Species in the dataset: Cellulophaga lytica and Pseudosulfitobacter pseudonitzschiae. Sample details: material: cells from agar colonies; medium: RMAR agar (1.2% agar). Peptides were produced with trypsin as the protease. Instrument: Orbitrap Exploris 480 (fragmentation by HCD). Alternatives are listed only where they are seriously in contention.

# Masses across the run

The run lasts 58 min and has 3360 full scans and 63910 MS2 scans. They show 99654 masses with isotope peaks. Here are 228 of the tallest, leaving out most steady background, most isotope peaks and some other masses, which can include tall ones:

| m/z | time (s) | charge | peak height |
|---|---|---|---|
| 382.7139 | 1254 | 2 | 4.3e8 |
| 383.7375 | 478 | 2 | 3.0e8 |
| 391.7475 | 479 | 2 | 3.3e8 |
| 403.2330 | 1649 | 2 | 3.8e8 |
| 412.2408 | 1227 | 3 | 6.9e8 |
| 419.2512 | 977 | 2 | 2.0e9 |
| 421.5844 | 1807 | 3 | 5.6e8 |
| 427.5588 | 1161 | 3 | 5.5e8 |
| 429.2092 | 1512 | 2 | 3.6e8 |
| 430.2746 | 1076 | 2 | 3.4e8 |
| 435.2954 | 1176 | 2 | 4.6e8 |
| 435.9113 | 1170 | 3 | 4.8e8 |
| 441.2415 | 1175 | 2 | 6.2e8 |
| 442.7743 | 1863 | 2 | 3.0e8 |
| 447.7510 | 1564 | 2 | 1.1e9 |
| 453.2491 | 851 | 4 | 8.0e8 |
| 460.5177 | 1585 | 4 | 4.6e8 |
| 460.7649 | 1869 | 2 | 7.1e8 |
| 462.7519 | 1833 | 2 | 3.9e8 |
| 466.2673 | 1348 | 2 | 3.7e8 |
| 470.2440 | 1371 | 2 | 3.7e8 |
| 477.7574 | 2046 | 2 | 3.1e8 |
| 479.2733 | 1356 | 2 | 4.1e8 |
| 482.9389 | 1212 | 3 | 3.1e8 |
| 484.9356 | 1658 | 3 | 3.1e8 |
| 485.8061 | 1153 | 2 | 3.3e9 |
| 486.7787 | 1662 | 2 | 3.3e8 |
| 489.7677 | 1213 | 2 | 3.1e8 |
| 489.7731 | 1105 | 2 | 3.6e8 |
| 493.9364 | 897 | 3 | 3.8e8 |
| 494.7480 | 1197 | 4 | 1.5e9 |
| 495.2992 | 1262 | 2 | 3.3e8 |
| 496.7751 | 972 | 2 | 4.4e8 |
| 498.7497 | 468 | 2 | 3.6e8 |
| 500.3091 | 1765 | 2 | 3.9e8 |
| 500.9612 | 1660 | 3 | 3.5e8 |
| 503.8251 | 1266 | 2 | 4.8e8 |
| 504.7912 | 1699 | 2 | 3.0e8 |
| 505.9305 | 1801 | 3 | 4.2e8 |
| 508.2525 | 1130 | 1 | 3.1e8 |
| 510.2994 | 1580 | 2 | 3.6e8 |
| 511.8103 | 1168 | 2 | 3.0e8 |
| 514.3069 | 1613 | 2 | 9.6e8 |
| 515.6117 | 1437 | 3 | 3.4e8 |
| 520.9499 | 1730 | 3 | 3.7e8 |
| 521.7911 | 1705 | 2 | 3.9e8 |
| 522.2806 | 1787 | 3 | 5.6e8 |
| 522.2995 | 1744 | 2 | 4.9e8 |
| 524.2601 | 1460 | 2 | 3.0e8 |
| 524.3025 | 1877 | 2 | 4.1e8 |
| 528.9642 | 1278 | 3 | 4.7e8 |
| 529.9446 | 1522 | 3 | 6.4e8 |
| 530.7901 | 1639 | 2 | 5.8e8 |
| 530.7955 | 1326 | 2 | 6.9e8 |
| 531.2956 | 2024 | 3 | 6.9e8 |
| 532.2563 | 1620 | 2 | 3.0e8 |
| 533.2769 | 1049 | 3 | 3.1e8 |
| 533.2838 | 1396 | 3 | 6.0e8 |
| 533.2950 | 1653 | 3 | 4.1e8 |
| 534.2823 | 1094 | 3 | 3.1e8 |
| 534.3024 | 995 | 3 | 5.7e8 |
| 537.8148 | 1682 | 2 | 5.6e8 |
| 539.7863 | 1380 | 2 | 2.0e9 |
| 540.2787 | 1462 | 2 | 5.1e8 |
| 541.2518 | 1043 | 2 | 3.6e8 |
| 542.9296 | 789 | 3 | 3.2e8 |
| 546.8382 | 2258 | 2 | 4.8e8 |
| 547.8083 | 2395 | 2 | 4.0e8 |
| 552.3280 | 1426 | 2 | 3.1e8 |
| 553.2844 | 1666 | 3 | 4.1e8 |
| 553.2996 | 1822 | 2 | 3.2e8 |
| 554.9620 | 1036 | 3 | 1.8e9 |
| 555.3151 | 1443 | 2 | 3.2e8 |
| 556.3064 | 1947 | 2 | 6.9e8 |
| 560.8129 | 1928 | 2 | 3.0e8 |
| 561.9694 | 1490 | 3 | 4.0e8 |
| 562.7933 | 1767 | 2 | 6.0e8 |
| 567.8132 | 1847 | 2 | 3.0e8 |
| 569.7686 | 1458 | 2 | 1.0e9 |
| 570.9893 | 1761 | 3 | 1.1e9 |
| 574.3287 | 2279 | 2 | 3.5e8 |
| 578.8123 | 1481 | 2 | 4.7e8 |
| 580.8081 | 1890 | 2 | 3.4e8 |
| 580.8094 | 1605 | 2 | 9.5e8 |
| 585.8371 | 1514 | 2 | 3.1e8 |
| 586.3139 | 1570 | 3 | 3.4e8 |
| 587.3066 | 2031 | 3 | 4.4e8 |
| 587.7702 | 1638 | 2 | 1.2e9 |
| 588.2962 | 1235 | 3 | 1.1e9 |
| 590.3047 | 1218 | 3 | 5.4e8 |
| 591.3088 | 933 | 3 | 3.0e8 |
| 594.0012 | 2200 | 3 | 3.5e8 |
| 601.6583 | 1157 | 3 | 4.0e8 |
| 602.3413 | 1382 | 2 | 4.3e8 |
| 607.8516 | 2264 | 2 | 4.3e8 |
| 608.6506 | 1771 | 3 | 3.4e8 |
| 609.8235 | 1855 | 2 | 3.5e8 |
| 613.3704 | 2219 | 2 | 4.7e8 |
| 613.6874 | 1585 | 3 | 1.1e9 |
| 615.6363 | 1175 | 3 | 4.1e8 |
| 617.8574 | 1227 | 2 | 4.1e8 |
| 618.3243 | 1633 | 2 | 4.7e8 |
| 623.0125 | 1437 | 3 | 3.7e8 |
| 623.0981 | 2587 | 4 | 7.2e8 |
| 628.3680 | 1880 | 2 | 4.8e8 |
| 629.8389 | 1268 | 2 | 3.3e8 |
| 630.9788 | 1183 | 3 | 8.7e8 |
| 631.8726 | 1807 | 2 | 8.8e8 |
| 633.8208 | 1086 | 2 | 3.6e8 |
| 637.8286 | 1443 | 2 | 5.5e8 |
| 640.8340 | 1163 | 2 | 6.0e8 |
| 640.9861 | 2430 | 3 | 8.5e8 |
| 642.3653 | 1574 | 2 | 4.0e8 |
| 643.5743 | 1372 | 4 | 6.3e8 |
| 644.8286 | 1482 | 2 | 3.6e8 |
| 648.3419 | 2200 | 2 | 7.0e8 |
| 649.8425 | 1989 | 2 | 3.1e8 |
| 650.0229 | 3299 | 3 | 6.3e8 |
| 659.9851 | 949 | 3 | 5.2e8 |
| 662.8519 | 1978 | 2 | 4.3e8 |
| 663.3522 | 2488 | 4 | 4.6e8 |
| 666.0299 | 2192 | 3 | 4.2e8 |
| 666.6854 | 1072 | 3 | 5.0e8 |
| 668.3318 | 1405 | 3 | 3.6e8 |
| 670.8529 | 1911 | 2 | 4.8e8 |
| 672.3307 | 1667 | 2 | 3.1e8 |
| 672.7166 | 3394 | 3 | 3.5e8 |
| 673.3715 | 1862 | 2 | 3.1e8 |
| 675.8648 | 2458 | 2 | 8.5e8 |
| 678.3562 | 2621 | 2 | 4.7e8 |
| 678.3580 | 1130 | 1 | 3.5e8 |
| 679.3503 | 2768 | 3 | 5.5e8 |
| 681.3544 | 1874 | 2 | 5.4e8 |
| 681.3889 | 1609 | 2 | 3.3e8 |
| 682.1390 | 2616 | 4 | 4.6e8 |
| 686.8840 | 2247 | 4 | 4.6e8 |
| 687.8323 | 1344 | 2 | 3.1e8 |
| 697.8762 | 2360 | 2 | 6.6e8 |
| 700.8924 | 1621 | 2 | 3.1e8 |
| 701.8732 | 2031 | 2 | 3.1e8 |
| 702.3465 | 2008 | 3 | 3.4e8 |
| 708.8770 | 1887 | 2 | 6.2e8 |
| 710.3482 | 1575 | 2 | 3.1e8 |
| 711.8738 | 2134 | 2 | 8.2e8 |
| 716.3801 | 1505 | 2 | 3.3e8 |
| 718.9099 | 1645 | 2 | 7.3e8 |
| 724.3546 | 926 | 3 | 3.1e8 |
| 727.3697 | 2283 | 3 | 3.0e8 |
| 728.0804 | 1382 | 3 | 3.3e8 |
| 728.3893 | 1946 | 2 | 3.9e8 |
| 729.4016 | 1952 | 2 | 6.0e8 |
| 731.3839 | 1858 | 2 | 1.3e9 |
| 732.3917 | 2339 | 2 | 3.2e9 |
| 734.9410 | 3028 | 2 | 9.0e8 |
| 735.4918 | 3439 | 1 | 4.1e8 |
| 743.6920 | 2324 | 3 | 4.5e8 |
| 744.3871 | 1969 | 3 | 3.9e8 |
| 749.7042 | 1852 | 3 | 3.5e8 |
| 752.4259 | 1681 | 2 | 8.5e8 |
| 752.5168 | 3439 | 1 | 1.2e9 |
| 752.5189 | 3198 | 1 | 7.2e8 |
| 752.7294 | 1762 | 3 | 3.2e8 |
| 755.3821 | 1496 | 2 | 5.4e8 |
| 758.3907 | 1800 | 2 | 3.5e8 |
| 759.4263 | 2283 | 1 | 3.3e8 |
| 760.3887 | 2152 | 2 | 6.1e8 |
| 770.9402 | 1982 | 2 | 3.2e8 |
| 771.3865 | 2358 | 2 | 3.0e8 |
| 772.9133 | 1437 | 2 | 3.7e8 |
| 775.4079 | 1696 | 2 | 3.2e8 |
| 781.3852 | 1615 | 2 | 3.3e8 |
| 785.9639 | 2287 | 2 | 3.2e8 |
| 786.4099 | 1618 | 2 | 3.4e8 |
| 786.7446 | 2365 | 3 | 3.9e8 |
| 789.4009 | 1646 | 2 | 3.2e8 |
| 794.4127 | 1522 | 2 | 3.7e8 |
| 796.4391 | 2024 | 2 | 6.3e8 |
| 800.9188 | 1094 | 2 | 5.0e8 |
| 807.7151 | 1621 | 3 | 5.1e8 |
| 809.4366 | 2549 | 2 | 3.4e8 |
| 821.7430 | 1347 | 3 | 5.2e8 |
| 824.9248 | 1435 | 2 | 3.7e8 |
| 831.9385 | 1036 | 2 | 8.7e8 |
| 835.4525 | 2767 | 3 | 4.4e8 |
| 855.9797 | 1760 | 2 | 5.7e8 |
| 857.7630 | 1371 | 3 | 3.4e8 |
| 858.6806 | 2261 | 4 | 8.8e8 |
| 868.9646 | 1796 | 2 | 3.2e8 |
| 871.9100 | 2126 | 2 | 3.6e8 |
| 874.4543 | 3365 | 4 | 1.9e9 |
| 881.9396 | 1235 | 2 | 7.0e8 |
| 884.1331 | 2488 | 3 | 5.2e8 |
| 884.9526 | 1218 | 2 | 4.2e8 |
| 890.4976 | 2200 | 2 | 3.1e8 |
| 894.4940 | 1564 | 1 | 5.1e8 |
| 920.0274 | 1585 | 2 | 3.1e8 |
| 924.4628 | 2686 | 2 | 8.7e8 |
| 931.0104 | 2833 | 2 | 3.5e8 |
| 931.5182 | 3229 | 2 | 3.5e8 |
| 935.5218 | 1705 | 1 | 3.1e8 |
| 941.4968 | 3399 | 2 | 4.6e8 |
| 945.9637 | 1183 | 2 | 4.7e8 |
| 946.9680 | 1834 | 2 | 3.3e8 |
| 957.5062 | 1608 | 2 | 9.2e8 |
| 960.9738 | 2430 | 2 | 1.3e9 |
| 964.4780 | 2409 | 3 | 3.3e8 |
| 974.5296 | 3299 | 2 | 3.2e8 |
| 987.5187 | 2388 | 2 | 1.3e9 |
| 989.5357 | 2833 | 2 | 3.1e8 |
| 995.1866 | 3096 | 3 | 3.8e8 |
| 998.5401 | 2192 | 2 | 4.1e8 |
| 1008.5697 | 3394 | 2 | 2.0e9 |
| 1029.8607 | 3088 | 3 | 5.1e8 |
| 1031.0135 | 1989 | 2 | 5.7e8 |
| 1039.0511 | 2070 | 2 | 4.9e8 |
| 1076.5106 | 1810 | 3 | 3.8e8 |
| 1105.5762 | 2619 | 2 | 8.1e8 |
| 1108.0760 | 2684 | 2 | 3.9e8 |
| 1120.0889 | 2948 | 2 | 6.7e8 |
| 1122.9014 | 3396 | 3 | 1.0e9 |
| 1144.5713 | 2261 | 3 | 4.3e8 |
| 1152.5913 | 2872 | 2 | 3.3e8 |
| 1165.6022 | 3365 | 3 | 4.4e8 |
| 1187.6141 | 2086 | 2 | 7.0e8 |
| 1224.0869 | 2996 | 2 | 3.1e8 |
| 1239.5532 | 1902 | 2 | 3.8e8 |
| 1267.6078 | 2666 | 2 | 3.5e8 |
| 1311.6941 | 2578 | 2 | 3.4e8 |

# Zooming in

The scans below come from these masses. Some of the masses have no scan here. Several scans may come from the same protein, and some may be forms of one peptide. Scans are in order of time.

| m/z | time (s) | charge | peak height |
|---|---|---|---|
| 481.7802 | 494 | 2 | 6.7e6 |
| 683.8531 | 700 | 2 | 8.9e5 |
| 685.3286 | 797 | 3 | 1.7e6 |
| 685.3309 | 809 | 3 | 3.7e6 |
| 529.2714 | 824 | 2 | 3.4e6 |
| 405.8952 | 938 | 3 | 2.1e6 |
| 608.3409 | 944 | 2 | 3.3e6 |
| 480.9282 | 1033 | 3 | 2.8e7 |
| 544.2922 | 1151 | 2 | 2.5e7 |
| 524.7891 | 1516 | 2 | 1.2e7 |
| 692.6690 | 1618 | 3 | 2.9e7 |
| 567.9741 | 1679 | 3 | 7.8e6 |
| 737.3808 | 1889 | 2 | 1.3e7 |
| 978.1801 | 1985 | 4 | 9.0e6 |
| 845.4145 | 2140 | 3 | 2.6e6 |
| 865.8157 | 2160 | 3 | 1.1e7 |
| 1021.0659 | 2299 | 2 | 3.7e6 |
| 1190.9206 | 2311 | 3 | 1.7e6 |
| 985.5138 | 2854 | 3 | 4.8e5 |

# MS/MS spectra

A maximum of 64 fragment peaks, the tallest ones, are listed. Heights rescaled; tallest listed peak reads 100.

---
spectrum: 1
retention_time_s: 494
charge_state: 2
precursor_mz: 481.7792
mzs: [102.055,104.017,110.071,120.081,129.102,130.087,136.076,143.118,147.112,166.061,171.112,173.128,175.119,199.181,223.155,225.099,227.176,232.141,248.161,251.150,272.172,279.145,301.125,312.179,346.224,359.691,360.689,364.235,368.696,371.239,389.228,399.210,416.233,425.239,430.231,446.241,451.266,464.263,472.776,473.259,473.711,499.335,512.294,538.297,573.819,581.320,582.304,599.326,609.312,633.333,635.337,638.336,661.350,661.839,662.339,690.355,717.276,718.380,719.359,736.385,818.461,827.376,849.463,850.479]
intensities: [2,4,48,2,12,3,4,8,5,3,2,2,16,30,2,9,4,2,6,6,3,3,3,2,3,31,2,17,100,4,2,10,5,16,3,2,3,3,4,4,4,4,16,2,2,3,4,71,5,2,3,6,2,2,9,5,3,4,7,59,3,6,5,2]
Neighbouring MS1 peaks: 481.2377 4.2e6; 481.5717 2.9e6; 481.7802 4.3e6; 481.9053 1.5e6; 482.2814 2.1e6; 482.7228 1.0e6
Assignment: IIHSLSHR, probability 0.99
From: Sigma54 specific transcriptional regulator, Fis family (Celly_0765, F0RCC0)
Assignments: 368.70 y6(2+) | 599.33 y5 | 736.39 y6 | 110.07 immonium H | 359.69 y6-H2O(2+) | 199.18 a2 | 364.24 b3 | 175.12 y1 | 512.29 y4 | 425.24 y7(2+) | 399.21 y3 | 225.10 HS internal | 719.36 y6-NH3 | 251.15 IH internal | 416.23 y7-H2O(2+) | 849.46 y7 | 582.30 y5-NH3 | 227.18 b2 | 718.38 y6-H2O | 472.78 prec-H2O(2+) | 451.27 b4 | 581.32 y5-H2O | 346.22 b3-H2O | 312.18 y2 | 223.16 IH-CO internal

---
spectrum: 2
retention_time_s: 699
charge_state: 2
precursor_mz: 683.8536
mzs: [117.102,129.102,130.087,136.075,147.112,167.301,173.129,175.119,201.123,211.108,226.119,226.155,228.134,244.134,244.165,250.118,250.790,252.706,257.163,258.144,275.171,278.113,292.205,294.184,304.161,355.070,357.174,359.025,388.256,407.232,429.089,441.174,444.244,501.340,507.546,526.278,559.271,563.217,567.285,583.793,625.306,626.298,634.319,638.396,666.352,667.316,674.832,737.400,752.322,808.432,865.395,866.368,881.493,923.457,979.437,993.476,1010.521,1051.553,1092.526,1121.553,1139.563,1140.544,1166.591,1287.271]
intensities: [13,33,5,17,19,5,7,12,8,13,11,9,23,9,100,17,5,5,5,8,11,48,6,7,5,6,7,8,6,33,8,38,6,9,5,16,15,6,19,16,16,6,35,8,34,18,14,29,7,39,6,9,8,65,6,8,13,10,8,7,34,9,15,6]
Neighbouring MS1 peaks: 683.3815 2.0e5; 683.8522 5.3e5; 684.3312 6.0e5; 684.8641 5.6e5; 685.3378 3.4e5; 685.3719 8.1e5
Assignment: VQEENEHLIQK, probability 0.99
From: Sigma54 specific transcriptional regulator, Fis family (Celly_0765, F0RCC0)
Assignments: 634.32 y10(2+) | 1139.56 y9 | 129.10 y1-H2O | 228.13 b2 | 147.11 y1 | 625.31 y10-H2O(2+) | 1010.52 y8 | 211.11 b2-NH3 | 275.17 y2 | 501.34 y4 | 866.37 b7 | 638.40 y5 | 1092.53 b9 | 881.49 y7 | 258.14 y2-NH3 | 1121.55 y9-H2O | 357.17 b3 | 388.26 y3 | 979.44 b8 | 257.16 y2-H2O | 130.09 y1-NH3
Probable second peptide in the scan: VTDKDAAVYTQR [z=2] - 175.12 y1 | 201.12 b2 | 444.24 b4 | 559.27 b5 | 567.29 y4 | 666.35 y5 | 808.43 y7 | 923.46 y8 | 1051.55 y9

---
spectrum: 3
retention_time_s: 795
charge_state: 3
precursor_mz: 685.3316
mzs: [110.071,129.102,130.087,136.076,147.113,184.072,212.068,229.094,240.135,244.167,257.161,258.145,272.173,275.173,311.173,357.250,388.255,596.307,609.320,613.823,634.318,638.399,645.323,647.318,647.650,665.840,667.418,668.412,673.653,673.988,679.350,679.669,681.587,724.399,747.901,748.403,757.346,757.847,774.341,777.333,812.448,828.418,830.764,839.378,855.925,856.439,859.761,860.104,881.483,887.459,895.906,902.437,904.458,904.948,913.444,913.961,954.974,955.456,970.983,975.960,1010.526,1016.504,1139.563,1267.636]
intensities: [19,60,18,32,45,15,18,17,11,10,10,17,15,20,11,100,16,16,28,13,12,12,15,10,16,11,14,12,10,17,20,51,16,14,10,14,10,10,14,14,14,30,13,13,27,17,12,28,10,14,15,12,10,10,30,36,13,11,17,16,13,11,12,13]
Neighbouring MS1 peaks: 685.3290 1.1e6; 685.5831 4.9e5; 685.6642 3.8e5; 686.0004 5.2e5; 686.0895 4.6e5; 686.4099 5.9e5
Relative to scan 2, the neutral mass is about 687.28 Da heavier. Shared peaks include scan 2's y1, y2, y3, y5, y7, y8, y9 and y10(2+).
Assignment: NNDSEKVQEENEHLIQK, probability 0.99
From: Sigma54 specific transcriptional regulator, Fis family (Celly_0765, F0RCC0)
Assignments: 129.10 y1-H2O | 147.11 y1 | 913.44 y15(2+) | 855.93 y14(2+) | 275.17 y2 | 110.07 immonium H | 212.07 b2-NH3 | 130.09 y1-NH3 | 258.15 y2-NH3 | 229.09 b2 | 388.26 y3 | 647.65 y16(3+) isotope | 777.33 b13(2+) | 748.40 y12(2+) isotope | 1267.64 y10 | 1010.53 y8 | 1139.56 y9 | 634.32 y10(2+) | 638.40 y5 | 747.90 y12(2+) | 257.16 y2-H2O | 647.32 y16(3+) | 904.46 y15-H2O(2+) | 881.48 y7 | 904.95 y15-NH3(2+)

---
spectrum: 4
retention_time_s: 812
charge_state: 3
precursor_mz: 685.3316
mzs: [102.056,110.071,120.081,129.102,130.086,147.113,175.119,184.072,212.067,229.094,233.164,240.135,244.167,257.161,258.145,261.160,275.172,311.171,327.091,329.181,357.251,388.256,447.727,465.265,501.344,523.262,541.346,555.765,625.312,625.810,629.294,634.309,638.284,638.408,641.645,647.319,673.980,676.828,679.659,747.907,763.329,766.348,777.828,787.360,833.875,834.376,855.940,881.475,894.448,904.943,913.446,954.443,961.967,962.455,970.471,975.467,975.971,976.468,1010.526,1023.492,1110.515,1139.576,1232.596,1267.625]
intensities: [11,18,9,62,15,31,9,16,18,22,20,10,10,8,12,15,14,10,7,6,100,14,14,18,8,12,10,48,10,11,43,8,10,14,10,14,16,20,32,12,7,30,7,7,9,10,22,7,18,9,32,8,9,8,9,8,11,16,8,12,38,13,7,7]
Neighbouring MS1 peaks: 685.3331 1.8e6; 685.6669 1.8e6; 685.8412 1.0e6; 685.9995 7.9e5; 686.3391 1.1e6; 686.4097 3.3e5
Same precursor as scan 3 and at about the same time. Shared peaks include that scan's y8, y9, y10, y10(2+), y12(2+), y14(2+), y15(2+) and y16(3+).
Assignment: NNDSEKVQEENEHLIQK, probability 0.99
From: Sigma54 specific transcriptional regulator, Fis family (Celly_0765, F0RCC0)
Assignments: 129.10 y1-H2O | 679.66 prec-NH3(3+) | 913.45 y15(2+) | 147.11 y1 | 855.94 y14(2+) | 229.09 b2 | 212.07 b2-NH3 | 110.07 immonium H | 130.09 y1-NH3 | 275.17 y2 | 388.26 y3 | 647.32 y16(3+) | 638.41 y5 | 1139.58 y9 | 258.15 y2-NH3 | 747.91 y12(2+) | 625.81 y10-NH3(2+) | 102.06 immonium E | 625.31 y10-H2O(2+) | 834.38 b14(2+) isotope | 904.94 y15-NH3(2+) | 970.47 y16(2+) | 961.97 y16-NH3(2+) | 833.88 b14(2+) | 257.16 y2-H2O | 634.31 y10(2+) | 954.44 b16(2+) | 501.34 y4 | 1010.53 y8 | 327.09 b3-NH3 | 787.36 b7 | 881.48 y7 | 1267.63 y10
Probable second peptide in the scan: IFSEKQDNAYR [z=2] - 175.12 y1 | 261.16 b2 | 523.26 y4 | 766.35 y6 | 894.45 y7 | 962.46 b8 | 1023.49 y8 | 1110.52 y9

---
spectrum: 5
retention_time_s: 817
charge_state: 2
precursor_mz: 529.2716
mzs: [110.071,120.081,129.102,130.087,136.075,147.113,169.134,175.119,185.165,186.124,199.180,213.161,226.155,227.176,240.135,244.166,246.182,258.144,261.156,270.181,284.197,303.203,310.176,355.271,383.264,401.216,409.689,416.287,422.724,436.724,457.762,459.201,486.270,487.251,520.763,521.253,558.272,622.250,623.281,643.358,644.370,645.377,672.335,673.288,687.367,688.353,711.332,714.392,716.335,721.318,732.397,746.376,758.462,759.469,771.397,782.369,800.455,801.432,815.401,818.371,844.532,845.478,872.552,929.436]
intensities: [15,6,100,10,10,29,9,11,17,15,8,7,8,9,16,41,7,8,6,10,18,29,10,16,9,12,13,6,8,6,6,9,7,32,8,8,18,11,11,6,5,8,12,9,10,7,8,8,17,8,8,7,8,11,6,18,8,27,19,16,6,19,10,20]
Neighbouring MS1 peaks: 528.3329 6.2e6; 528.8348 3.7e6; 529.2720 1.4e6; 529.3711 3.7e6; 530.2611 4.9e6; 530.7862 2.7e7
Assignment: KFASDFSQK, probability 0.90
From: Sigma54 specific transcriptional regulator, Fis family (Celly_0765, F0RCC0)
Assignments: 129.10 y1-H2O | 147.11 y1 | 929.44 y8 | 782.37 y7 | 130.09 y1-NH3 | 258.14 y2-NH3 | 520.76 prec-NH3(2+) | 711.33 y6 | 120.08 immonium F
Probable second peptide in the scan: SAAKQEGVPVDMDNK [z=3] - 261.16 y2 | 486.27 b5 | 622.25 y5 | 672.34 b7 | 721.32 y6 | 771.40 b8 | 818.37 y7

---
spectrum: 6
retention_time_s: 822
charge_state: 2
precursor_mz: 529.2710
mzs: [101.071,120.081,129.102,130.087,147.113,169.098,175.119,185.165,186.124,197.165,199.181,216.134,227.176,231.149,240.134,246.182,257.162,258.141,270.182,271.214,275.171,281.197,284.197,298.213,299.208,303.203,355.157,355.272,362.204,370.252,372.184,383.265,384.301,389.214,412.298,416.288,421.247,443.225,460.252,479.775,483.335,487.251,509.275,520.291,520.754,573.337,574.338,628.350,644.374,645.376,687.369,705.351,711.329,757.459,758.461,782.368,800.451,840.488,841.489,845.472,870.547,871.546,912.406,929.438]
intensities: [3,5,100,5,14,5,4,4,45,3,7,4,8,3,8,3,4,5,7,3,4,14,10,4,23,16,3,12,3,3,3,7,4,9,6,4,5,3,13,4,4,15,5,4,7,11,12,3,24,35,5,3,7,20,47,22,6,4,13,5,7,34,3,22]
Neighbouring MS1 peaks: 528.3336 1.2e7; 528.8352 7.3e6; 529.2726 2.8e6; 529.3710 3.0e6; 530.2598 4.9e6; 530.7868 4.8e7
The same precursor as scan 5 and at about the same time. The peaks in common include scan 5's y1, y6, y7 and y8.
Assignment: KFASDFSQK, probability 0.90
From: Sigma54 specific transcriptional regulator, Fis family (Celly_0765, F0RCC0)
Assignments: 129.10 y1-H2O | 782.37 y7 | 929.44 y8 | 147.11 y1 | 711.33 y6 | 520.75 prec-NH3(2+) | 258.14 y2-NH3 | 509.28 y4 | 130.09 y1-NH3 | 120.08 immonium F | 275.17 y2 | 257.16 y2-H2O | 362.20 y3 | 912.41 y8-NH3 | 101.07 immonium Q
Probable second peptide in the scan: GKIIAIANQK [z=2] - 186.12 b2 | 299.21 b3 | 389.21 y3 | 460.25 y4 | 573.34 y5 | 644.37 y6 | 757.46 y7

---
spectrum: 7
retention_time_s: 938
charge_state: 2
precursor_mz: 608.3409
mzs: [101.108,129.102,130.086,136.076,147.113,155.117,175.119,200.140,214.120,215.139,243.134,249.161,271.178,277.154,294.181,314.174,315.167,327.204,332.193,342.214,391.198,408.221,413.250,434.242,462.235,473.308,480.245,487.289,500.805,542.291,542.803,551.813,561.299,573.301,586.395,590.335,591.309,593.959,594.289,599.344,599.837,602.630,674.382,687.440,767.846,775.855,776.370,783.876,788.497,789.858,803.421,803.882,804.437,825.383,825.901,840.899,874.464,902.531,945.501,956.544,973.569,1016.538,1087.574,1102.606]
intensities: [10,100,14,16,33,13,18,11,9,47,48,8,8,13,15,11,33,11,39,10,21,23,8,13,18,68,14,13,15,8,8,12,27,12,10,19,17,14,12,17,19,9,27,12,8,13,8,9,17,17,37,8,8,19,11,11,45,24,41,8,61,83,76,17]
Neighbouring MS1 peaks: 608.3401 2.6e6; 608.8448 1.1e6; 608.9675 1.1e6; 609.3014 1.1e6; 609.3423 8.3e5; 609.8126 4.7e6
Assignment: KAAAAELGISER, probability 0.99
From: Sigma54 specific transcriptional regulator, Fis family (Celly_0765, F0RCC0)
Assignments: 1016.54 y10 | 1087.57 y11 | 874.46 y8 | 945.50 y9 | 803.42 y7 | 561.30 y5 | 674.38 y6 | 391.20 y3 | 175.12 y1 | 200.14 b2 | 314.17 AEL internal | 101.11 a1 | 342.21 b4 | 214.12 AAA internal | 271.18 b3 | 413.25 b5 | 542.29 b6

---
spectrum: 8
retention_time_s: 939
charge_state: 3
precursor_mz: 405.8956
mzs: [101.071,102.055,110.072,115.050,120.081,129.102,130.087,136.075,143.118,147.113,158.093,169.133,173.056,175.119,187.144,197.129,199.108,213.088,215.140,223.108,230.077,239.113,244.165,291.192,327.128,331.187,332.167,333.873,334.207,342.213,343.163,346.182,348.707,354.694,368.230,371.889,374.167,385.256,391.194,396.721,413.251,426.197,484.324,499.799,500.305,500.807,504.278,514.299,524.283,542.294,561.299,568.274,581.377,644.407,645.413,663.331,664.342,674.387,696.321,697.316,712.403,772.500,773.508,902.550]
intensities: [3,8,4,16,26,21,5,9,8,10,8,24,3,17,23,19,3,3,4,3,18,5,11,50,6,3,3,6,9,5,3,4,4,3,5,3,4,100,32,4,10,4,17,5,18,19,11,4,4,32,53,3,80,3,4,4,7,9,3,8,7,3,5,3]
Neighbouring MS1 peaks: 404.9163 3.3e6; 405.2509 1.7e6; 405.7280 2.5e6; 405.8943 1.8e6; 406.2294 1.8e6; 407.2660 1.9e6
Same neutral mass as scan 7, at another charge and at about the same time. The peaks in common include that scan's b4, b5, b6, y1, y3, y5 and y6.
Assignment: KAAAAELGISER, probability 0.99
From: Sigma54 specific transcriptional regulator, Fis family (Celly_0765, F0RCC0)
Assignments: 561.30 y5 | 391.19 y3 | 542.29 b6 | 175.12 y1 | 504.28 y4 | 413.25 b5 | 674.39 y6 | 158.09 y1-NH3 | 102.06 immonium E | 712.40 b8 | 342.21 b4 | 524.28 b6-H2O | 514.30 a6 | 374.17 y3-NH3 | 343.16 AAAE internal
Probable second peptide in the scan: GGDPVPLR [z=2] - 115.05 b2 | 230.08 b3 | 327.13 b4 | 385.26 y3 | 426.20 b5 | 484.32 y4 | 581.38 y5

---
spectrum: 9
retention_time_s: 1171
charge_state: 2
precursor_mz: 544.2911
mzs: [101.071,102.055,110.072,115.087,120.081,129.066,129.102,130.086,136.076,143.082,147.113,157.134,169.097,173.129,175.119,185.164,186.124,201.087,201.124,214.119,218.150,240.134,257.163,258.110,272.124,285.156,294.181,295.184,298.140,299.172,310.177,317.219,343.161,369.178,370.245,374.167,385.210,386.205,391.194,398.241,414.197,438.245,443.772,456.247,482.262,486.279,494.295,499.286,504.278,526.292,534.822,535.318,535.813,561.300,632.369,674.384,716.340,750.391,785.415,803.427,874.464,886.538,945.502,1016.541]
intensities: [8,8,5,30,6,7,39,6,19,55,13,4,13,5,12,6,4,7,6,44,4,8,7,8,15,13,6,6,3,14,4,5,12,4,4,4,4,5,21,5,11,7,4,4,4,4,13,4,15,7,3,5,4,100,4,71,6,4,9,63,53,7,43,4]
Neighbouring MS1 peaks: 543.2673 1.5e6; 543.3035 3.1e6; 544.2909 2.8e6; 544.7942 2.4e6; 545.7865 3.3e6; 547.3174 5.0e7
Relative to scan 8, the neutral mass is about 128.10 Da lighter. The peaks in common include scan 8's y1, y3, y4, y5 and y6. Shifted by that mass: that scan's b4 to 214.12 (b3 here), b5 to 285.16 (b4 here), b6 to 414.20 (b5 here).
Assignment: AAAAELGISER, probability 0.99
From: Sigma54 specific transcriptional regulator, Fis family (Celly_0765, F0RCC0)
Assignments: 561.30 y5 | 674.38 y6 | 803.43 y7 | 143.08 b2 | 874.46 y8 | 214.12 b3 | 945.50 y9 | 115.09 a2 | 391.19 y3 | 272.12 AAE internal | 504.28 y4 | 285.16 b4 | 343.16 AAAE internal | 175.12 y1 | 414.20 b5 | 785.42 y7-H2O | 102.06 immonium E | 257.16 a4 | 201.09 AE internal | 201.12 IS internal | 173.13 IS-CO internal | 386.21 a5 | 385.21 AAEL internal | 374.17 y3-NH3 | 186.12 a3 | 1016.54 y10

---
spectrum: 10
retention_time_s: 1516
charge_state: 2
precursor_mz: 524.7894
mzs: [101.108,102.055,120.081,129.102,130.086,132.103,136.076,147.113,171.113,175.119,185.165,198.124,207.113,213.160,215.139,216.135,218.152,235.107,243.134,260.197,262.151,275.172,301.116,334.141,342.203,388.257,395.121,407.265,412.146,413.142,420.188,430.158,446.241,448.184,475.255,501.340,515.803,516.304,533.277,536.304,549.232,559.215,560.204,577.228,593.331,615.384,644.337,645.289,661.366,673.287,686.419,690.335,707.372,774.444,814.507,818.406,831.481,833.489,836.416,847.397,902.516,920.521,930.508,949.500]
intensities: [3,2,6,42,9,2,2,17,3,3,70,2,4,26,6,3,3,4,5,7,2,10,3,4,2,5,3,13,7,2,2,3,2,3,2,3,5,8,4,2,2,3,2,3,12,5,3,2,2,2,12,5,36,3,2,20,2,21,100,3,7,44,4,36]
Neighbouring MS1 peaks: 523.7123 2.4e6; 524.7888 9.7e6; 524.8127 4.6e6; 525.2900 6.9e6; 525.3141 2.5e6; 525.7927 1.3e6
Assignment: VLENGEFLK, probability 0.99
From: Sigma54 specific transcriptional regulator, Fis family (Celly_0765, F0RCC0)
Assignments: 836.42 y7 | 185.17 a2 | 129.10 y1-H2O | 949.50 y8 | 707.37 y6 | 213.16 b2 | 818.41 y7-H2O | 147.11 y1 | 407.27 y3 | 593.33 y5 | 130.09 y1-NH3 | 260.20 y2 | 120.08 immonium F | 215.14 LE-CO internal | 243.13 LE internal | 334.14 GEF internal | 101.11 immonium K | 301.12 ENG internal | 448.18 NGEF internal | 430.16 ENGE internal | 536.30 y4 | 342.20 b3 | 102.06 immonium E | 475.26 y8(2+)

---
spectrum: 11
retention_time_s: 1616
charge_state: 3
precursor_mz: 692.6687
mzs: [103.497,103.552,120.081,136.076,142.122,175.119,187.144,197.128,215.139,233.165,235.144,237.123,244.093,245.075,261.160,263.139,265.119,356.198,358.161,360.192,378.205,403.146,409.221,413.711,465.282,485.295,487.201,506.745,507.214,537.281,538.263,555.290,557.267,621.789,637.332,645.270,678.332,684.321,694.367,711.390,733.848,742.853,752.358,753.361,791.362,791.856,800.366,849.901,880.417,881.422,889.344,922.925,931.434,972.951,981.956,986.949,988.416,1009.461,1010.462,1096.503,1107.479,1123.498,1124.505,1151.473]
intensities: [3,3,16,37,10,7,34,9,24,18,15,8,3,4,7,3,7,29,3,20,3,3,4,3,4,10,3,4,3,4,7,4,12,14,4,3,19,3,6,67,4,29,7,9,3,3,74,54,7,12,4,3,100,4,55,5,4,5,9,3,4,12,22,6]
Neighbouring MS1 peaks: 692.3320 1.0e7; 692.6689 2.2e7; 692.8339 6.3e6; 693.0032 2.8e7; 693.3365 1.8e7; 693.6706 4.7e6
Assignment: not identified

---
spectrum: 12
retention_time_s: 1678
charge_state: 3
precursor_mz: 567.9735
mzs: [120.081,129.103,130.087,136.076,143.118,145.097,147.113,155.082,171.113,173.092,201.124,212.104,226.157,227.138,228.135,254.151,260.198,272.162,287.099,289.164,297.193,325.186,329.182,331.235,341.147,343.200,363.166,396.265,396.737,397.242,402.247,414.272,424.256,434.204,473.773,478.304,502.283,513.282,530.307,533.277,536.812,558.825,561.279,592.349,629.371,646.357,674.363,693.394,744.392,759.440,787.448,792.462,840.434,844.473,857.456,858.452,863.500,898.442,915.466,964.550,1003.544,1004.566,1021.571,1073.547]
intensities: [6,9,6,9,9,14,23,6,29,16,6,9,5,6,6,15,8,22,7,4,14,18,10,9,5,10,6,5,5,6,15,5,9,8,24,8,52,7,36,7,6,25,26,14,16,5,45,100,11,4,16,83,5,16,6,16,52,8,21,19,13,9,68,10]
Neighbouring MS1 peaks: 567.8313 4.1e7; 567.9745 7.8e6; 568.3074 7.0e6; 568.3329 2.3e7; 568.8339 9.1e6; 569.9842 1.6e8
Assignment: QRFEIIGNDVQLNR, probability 0.99
From: Sigma54 specific transcriptional regulator, Fis family (Celly_0765, F0RCC0)
Assignments: 674.36 b5 | 530.31 y4 | 561.28 b4 | 915.47 y8 | 858.45 y7 | 787.45 b6 | 629.37 y5 | 844.47 b7 | 402.25 y3 | 744.39 y6 | 1073.55 b9 | 898.44 y8-NH3 | 513.28 y4-NH3 | 287.10 GND internal | 120.08 immonium F | 840.43 y7-H2O | 289.16 y2
Probable second peptide in the scan: IGTAVTNFAIK [z=2] - 147.11 y1 | 171.11 b2 | 260.20 y2 | 272.16 b3 | 331.24 y3 | 343.20 b4 | 478.30 y4 | 592.35 y5 | 693.39 y6 | 792.46 y7 | 863.50 y8 | 964.55 y9 | 1021.57 y10

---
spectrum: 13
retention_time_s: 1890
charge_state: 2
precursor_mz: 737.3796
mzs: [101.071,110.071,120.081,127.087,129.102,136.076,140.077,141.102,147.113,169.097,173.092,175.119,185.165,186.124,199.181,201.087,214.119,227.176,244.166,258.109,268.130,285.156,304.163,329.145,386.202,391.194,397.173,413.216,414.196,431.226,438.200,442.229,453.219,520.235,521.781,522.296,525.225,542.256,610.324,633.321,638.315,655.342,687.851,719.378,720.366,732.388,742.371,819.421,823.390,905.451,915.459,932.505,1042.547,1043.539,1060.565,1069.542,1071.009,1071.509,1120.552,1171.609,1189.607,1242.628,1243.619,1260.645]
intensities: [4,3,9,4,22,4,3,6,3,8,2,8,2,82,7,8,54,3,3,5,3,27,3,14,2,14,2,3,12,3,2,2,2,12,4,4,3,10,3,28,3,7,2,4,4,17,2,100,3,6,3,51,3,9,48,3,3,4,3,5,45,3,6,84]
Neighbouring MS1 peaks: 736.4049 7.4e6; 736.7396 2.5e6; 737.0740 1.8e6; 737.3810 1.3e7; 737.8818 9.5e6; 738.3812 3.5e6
Assignment: NVAEQISVLESER, probability 0.99
From: Sigma54 specific transcriptional regulator, Fis family (Celly_0765, F0RCC0)
Assignments: 819.42 y7 | 1260.65 y11 | 186.12 a2 | 214.12 b2 | 932.51 y8 | 1060.57 y9 | 1189.61 y10 | 633.32 y5 | 285.16 b3 | 732.39 y6 | 391.19 y3 | 329.15 AEQ internal | 414.20 b4 | 520.24 y4 | 542.26 b5 | 1043.54 y9-NH3 | 201.09 AE internal | 175.12 y1 | 655.34 b6 | 1243.62 y11-NH3 | 258.11 EQ internal | 101.07 immonium Q | 521.78 y9-H2O(2+) | 1042.55 y9-H2O | 638.32 b6-NH3 | 268.13 b3-NH3 | 525.23 b5-NH3 | 1242.63 y11-H2O | 304.16 y2 | 442.23 AEQI internal | 397.17 b4-NH3 | 173.09 AE-CO internal | 386.20 a4 | 742.37 b7

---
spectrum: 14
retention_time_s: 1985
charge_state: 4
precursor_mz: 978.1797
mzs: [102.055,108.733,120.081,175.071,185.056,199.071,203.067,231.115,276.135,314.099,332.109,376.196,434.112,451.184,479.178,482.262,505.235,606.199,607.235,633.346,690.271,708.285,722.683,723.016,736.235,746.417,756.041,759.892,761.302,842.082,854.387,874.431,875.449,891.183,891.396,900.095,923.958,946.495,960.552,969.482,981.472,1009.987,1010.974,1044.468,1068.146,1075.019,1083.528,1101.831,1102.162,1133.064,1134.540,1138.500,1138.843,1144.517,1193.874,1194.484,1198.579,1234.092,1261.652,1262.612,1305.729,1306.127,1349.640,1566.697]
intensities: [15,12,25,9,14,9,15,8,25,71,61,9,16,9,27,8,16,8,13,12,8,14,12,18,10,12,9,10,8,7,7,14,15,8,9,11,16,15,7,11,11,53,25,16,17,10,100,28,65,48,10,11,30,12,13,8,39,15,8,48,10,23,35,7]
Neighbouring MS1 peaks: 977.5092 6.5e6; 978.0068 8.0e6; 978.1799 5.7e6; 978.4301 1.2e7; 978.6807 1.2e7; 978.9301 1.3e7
Assignment: not identified

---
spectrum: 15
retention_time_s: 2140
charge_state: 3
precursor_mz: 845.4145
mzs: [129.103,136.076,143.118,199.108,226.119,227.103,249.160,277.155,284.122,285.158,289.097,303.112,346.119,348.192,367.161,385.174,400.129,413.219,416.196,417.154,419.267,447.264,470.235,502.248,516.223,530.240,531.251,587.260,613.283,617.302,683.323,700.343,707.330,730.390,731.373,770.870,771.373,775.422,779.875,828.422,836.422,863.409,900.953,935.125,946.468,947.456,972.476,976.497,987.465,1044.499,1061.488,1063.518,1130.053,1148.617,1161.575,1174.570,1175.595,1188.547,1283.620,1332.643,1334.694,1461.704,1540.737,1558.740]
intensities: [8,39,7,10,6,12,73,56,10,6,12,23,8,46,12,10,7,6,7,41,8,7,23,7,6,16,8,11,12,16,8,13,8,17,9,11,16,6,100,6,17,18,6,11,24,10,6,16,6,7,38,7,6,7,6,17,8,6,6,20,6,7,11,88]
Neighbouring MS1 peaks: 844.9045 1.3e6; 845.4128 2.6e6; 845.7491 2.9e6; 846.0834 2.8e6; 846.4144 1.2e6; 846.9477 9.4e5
Assignment: YIAVNC[+71.0371]GAIPEGTIDSELFGHEK, probability 0.90
From: Sigma54 specific transcriptional regulator, Fis family (Celly_0765, F0RCC0)
Assignments: 779.88 y14(2+) | 1558.74 y14 | 249.16 a2 | 277.16 b2 | 348.19 b3 | 417.15 NC[+71.0371]GA internal | 136.08 immonium Y | 1061.49 y9 | 946.47 y8 | 470.24 y4 | 303.11 C[+71.0371]GA internal | 1332.64 y12 | 863.41 b8 | 1174.57 y10 | 836.42 y15(2+) | 730.39 y6 | 976.50 b9 | 617.30 y5 | 771.37 y14-NH3(2+) | 613.28 PEGTID internal | 227.10 PE internal | 289.10 NC[+71.0371] internal | 770.87 y14-H2O(2+) | 1540.74 y14-H2O | 385.17 PEGT internal | 284.12 PEG internal | 199.11 PE-CO internal | 129.10 y1-H2O | 531.25 y9(2+) | 346.12 NC[+71.0371]G internal | 419.27 a4 | 416.20 C[+71.0371]GAI internal | 1044.50 y19(2+) | 1461.70 y13 | 447.26 b4 | 413.22 y3 | 987.47 y18(2+) | 285.16 AVN internal | 1130.05 b21(2+)

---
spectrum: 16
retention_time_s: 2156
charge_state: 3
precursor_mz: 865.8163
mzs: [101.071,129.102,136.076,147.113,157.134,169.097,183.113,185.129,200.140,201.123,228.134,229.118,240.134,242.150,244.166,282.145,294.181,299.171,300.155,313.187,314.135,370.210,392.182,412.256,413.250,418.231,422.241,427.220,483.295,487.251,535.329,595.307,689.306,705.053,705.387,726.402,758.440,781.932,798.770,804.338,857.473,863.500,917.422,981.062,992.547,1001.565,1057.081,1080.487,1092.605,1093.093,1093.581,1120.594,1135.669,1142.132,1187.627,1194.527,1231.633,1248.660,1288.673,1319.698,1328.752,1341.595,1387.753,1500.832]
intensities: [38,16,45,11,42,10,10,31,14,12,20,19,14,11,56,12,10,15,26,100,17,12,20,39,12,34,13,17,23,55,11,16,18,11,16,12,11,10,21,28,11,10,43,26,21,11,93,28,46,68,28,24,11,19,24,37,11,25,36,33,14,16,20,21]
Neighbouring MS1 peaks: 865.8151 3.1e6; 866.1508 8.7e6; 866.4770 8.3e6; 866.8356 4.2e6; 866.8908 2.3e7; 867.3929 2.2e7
Assignment: AIQVAPTDISVLVTGESGVGKESIPK, probability 0.90
From: Sigma54 specific transcriptional regulator, Fis family (Celly_0765, F0RCC0)
Assignments: 313.19 b3 | 1057.08 y21(2+) | 244.17 y2 | 1092.61 y22(2+) | 157.13 a2 | 412.26 b4 | 101.07 immonium Q | 1288.67 y13 | 185.13 b2 | 1187.63 y12 | 483.30 b5 | 1500.83 y15 | 1387.75 y14 | 1142.13 y23(2+) | 314.14 PTD internal | 427.22 PTDI internal | 129.10 y1-H2O | 299.17 QVA internal | 758.44 y7 | 147.11 y1 | 1001.57 y10
Probable second peptide in the scan: EVALAQQEQSLLQFK [z=2] - 229.12 b2 | 294.18 y2 | 300.16 b3 | 422.24 y3 | 535.33 y4 | 863.50 y7 | 992.55 y8 | 1120.59 y9 | 1248.66 y10 | 1319.70 y11

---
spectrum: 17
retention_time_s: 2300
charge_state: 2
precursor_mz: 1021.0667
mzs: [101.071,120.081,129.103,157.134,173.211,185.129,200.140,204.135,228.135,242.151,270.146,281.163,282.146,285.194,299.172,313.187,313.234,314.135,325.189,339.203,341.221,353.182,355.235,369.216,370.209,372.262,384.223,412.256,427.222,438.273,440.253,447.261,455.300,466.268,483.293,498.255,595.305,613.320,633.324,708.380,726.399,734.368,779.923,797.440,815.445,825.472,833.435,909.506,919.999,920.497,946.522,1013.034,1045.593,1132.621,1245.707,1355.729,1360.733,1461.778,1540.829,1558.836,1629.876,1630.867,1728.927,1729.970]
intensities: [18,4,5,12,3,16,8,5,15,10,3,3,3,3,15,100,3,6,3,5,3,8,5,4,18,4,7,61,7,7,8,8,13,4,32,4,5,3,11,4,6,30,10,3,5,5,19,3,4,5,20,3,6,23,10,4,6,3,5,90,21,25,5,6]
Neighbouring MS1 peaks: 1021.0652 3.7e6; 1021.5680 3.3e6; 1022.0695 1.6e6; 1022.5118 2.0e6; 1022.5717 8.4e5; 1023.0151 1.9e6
Compared with scan 16, the neutral mass is about 554.31 Da lighter. Shared peaks include scan 16's b2, b3, b4 and b5. Shifted by that mass: scan 16's y7 to 204.14 (y2 here), y10 to 447.26 (y5 here), y12 to 633.32 (y7 here), y13 to 734.37 (y8 here), y14 to 833.44 (y9 here).
Assignment: AIQVAPTDISVLVTGESGVGK, probability 0.99
From: Sigma54 specific transcriptional regulator, Fis family (Celly_0765, F0RCC0)
Assignments: 313.19 b3 | 1558.84 y16 | 412.26 b4 | 483.29 b5 | 734.37 y8 | 1630.87 y17 isotope | 1132.62 y12 | 1629.88 y17 | 946.52 y10 | 833.44 y9 | 101.07 immonium Q | 185.13 b2 | 228.14 QV internal | 299.17 QVA internal | 455.30 a5 | 157.13 a2 | 633.32 y7 | 779.92 y16(2+) | 242.15 IQ internal | 1245.71 y13 | 447.26 y5 | 200.14 QV-CO internal | 427.22 PTDI internal | 314.14 PTD internal | 1360.73 y14 | 1045.59 y11 | 920.50 y19-NH3(2+) | 1728.93 y18 | 129.10 y1-H2O | 1540.83 y16-H2O | 204.14 y2 | 815.45 y17(2+) | 369.22 VAPT internal | 466.27 b5-NH3 | 920.00 y19-H2O(2+) | 613.32 PTDISV internal | 341.22 IQV internal | 285.19 a3 | 909.51 b9 | 270.15 APT internal | 1461.78 y15

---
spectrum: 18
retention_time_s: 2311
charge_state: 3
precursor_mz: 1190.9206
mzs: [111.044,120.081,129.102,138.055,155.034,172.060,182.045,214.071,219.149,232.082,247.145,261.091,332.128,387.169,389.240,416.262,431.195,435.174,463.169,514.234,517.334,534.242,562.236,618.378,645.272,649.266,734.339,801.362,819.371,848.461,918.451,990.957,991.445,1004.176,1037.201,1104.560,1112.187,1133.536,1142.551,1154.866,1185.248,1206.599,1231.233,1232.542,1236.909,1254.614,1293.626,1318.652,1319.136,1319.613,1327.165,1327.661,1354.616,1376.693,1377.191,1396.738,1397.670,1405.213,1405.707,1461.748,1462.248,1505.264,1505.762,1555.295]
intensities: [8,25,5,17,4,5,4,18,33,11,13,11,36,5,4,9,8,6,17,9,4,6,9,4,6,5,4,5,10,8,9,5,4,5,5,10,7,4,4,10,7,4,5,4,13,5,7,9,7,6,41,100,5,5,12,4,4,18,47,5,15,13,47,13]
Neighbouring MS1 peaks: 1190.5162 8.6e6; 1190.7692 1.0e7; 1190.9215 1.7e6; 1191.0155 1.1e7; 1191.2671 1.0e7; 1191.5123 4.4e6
Assignment: no reliable match

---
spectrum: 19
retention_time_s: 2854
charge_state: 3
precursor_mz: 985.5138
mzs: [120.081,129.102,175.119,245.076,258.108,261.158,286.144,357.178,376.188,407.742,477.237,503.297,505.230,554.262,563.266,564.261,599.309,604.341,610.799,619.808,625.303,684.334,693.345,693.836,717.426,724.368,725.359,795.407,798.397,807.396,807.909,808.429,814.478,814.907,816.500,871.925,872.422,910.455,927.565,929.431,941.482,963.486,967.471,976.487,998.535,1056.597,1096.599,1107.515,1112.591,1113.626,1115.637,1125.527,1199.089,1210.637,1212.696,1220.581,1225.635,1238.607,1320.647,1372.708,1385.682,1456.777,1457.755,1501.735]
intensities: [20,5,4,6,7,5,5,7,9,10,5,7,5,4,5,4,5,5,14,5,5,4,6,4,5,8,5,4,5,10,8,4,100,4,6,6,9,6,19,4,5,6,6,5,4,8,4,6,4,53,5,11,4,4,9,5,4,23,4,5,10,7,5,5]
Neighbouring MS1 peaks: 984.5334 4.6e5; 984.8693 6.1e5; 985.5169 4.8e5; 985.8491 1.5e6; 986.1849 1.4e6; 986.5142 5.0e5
Assignment: KGYFEVADGGTIFLDEVGELPLTTQVR, probability 0.99
From: Sigma54 specific transcriptional regulator, Fis family (Celly_0765, F0RCC0)
Assignments: 814.48 y7 | 1113.63 y10 | 1238.61 b12 | 120.08 immonium F | 927.57 y8 | 610.80 b12-H2O(2+) | 1125.53 b11 | 1385.68 b13 | 407.74 y7(2+) | 807.40 b15(2+) | 376.19 FEV internal | 1212.70 y11 | 872.42 b16(2+) isotope | 724.37 b6 | 1056.60 y9 | 503.30 y4 | 1456.78 y13 | 1107.52 b11-H2O | 245.08 DE internal | 967.47 b9 | 693.35 b13(2+) | 871.93 b16(2+) | 619.81 b12(2+) | 563.27 b11(2+) | 717.43 y6 | 505.23 FLDE internal | 625.30 b5 | 798.40 b15-H2O(2+) | 604.34 y5 | 1220.58 b12-H2O | 261.16 IF internal | 795.41 b7 | 684.33 b13-H2O(2+) | 1096.60 y10-NH3 | 175.12 y1 | 554.26 b11-H2O(2+)

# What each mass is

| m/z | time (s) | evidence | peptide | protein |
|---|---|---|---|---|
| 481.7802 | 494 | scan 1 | IIHSLSHR | Sigma54 specific transcriptional regulator, Fis family (F0RCC0) |
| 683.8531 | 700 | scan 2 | VQEENEHLIQK | Sigma54 specific transcriptional regulator, Fis family (F0RCC0) |
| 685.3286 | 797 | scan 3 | NNDSEKVQEENEHLIQK | Sigma54 specific transcriptional regulator, Fis family (F0RCC0) |
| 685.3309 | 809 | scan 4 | NNDSEKVQEENEHLIQK | Sigma54 specific transcriptional regulator, Fis family (F0RCC0) |
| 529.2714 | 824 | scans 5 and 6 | KFASDFSQK | Sigma54 specific transcriptional regulator, Fis family (F0RCC0) |
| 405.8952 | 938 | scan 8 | KAAAAELGISER | Sigma54 specific transcriptional regulator, Fis family (F0RCC0) |
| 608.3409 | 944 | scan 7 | KAAAAELGISER | Sigma54 specific transcriptional regulator, Fis family (F0RCC0) |
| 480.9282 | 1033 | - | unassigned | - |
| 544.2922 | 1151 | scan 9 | AAAAELGISER | Sigma54 specific transcriptional regulator, Fis family (F0RCC0) |
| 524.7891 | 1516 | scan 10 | VLENGEFLK | Sigma54 specific transcriptional regulator, Fis family (F0RCC0) |
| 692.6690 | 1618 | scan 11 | unassigned | - |
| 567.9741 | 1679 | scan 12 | QRFEIIGNDVQLNR | Sigma54 specific transcriptional regulator, Fis family (F0RCC0) |
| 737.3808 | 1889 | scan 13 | NVAEQISVLESER | Sigma54 specific transcriptional regulator, Fis family (F0RCC0) |
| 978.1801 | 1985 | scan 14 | unassigned | - |
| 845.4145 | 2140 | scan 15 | YIAVNC[+71.0371]GAIPEGTIDSELFGHEK | Sigma54 specific transcriptional regulator, Fis family (F0RCC0) |
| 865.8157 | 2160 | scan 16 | AIQVAPTDISVLVTGESGVGKESIPK | Sigma54 specific transcriptional regulator, Fis family (F0RCC0) |
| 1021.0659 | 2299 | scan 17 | AIQVAPTDISVLVTGESGVGK | Sigma54 specific transcriptional regulator, Fis family (F0RCC0) |
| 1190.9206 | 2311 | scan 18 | unassigned | - |
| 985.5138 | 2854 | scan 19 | KGYFEVADGGTIFLDEVGELPLTTQVR | Sigma54 specific transcriptional regulator, Fis family (F0RCC0) |

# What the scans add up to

- Scans 1, 2, 3, 4, 5, 6, 7, 8, 9, 10, 12, 13, 15, 16, 17 and 19: 13 peptides of Sigma54 specific transcriptional regulator, Fis family (Celly_0765, F0RCC0). These scans cover residues 9-22, 27-60, 65-87, 98-124, 128-136, 197-205, 235-247, 310-326 and 404-415 of its 426 residues.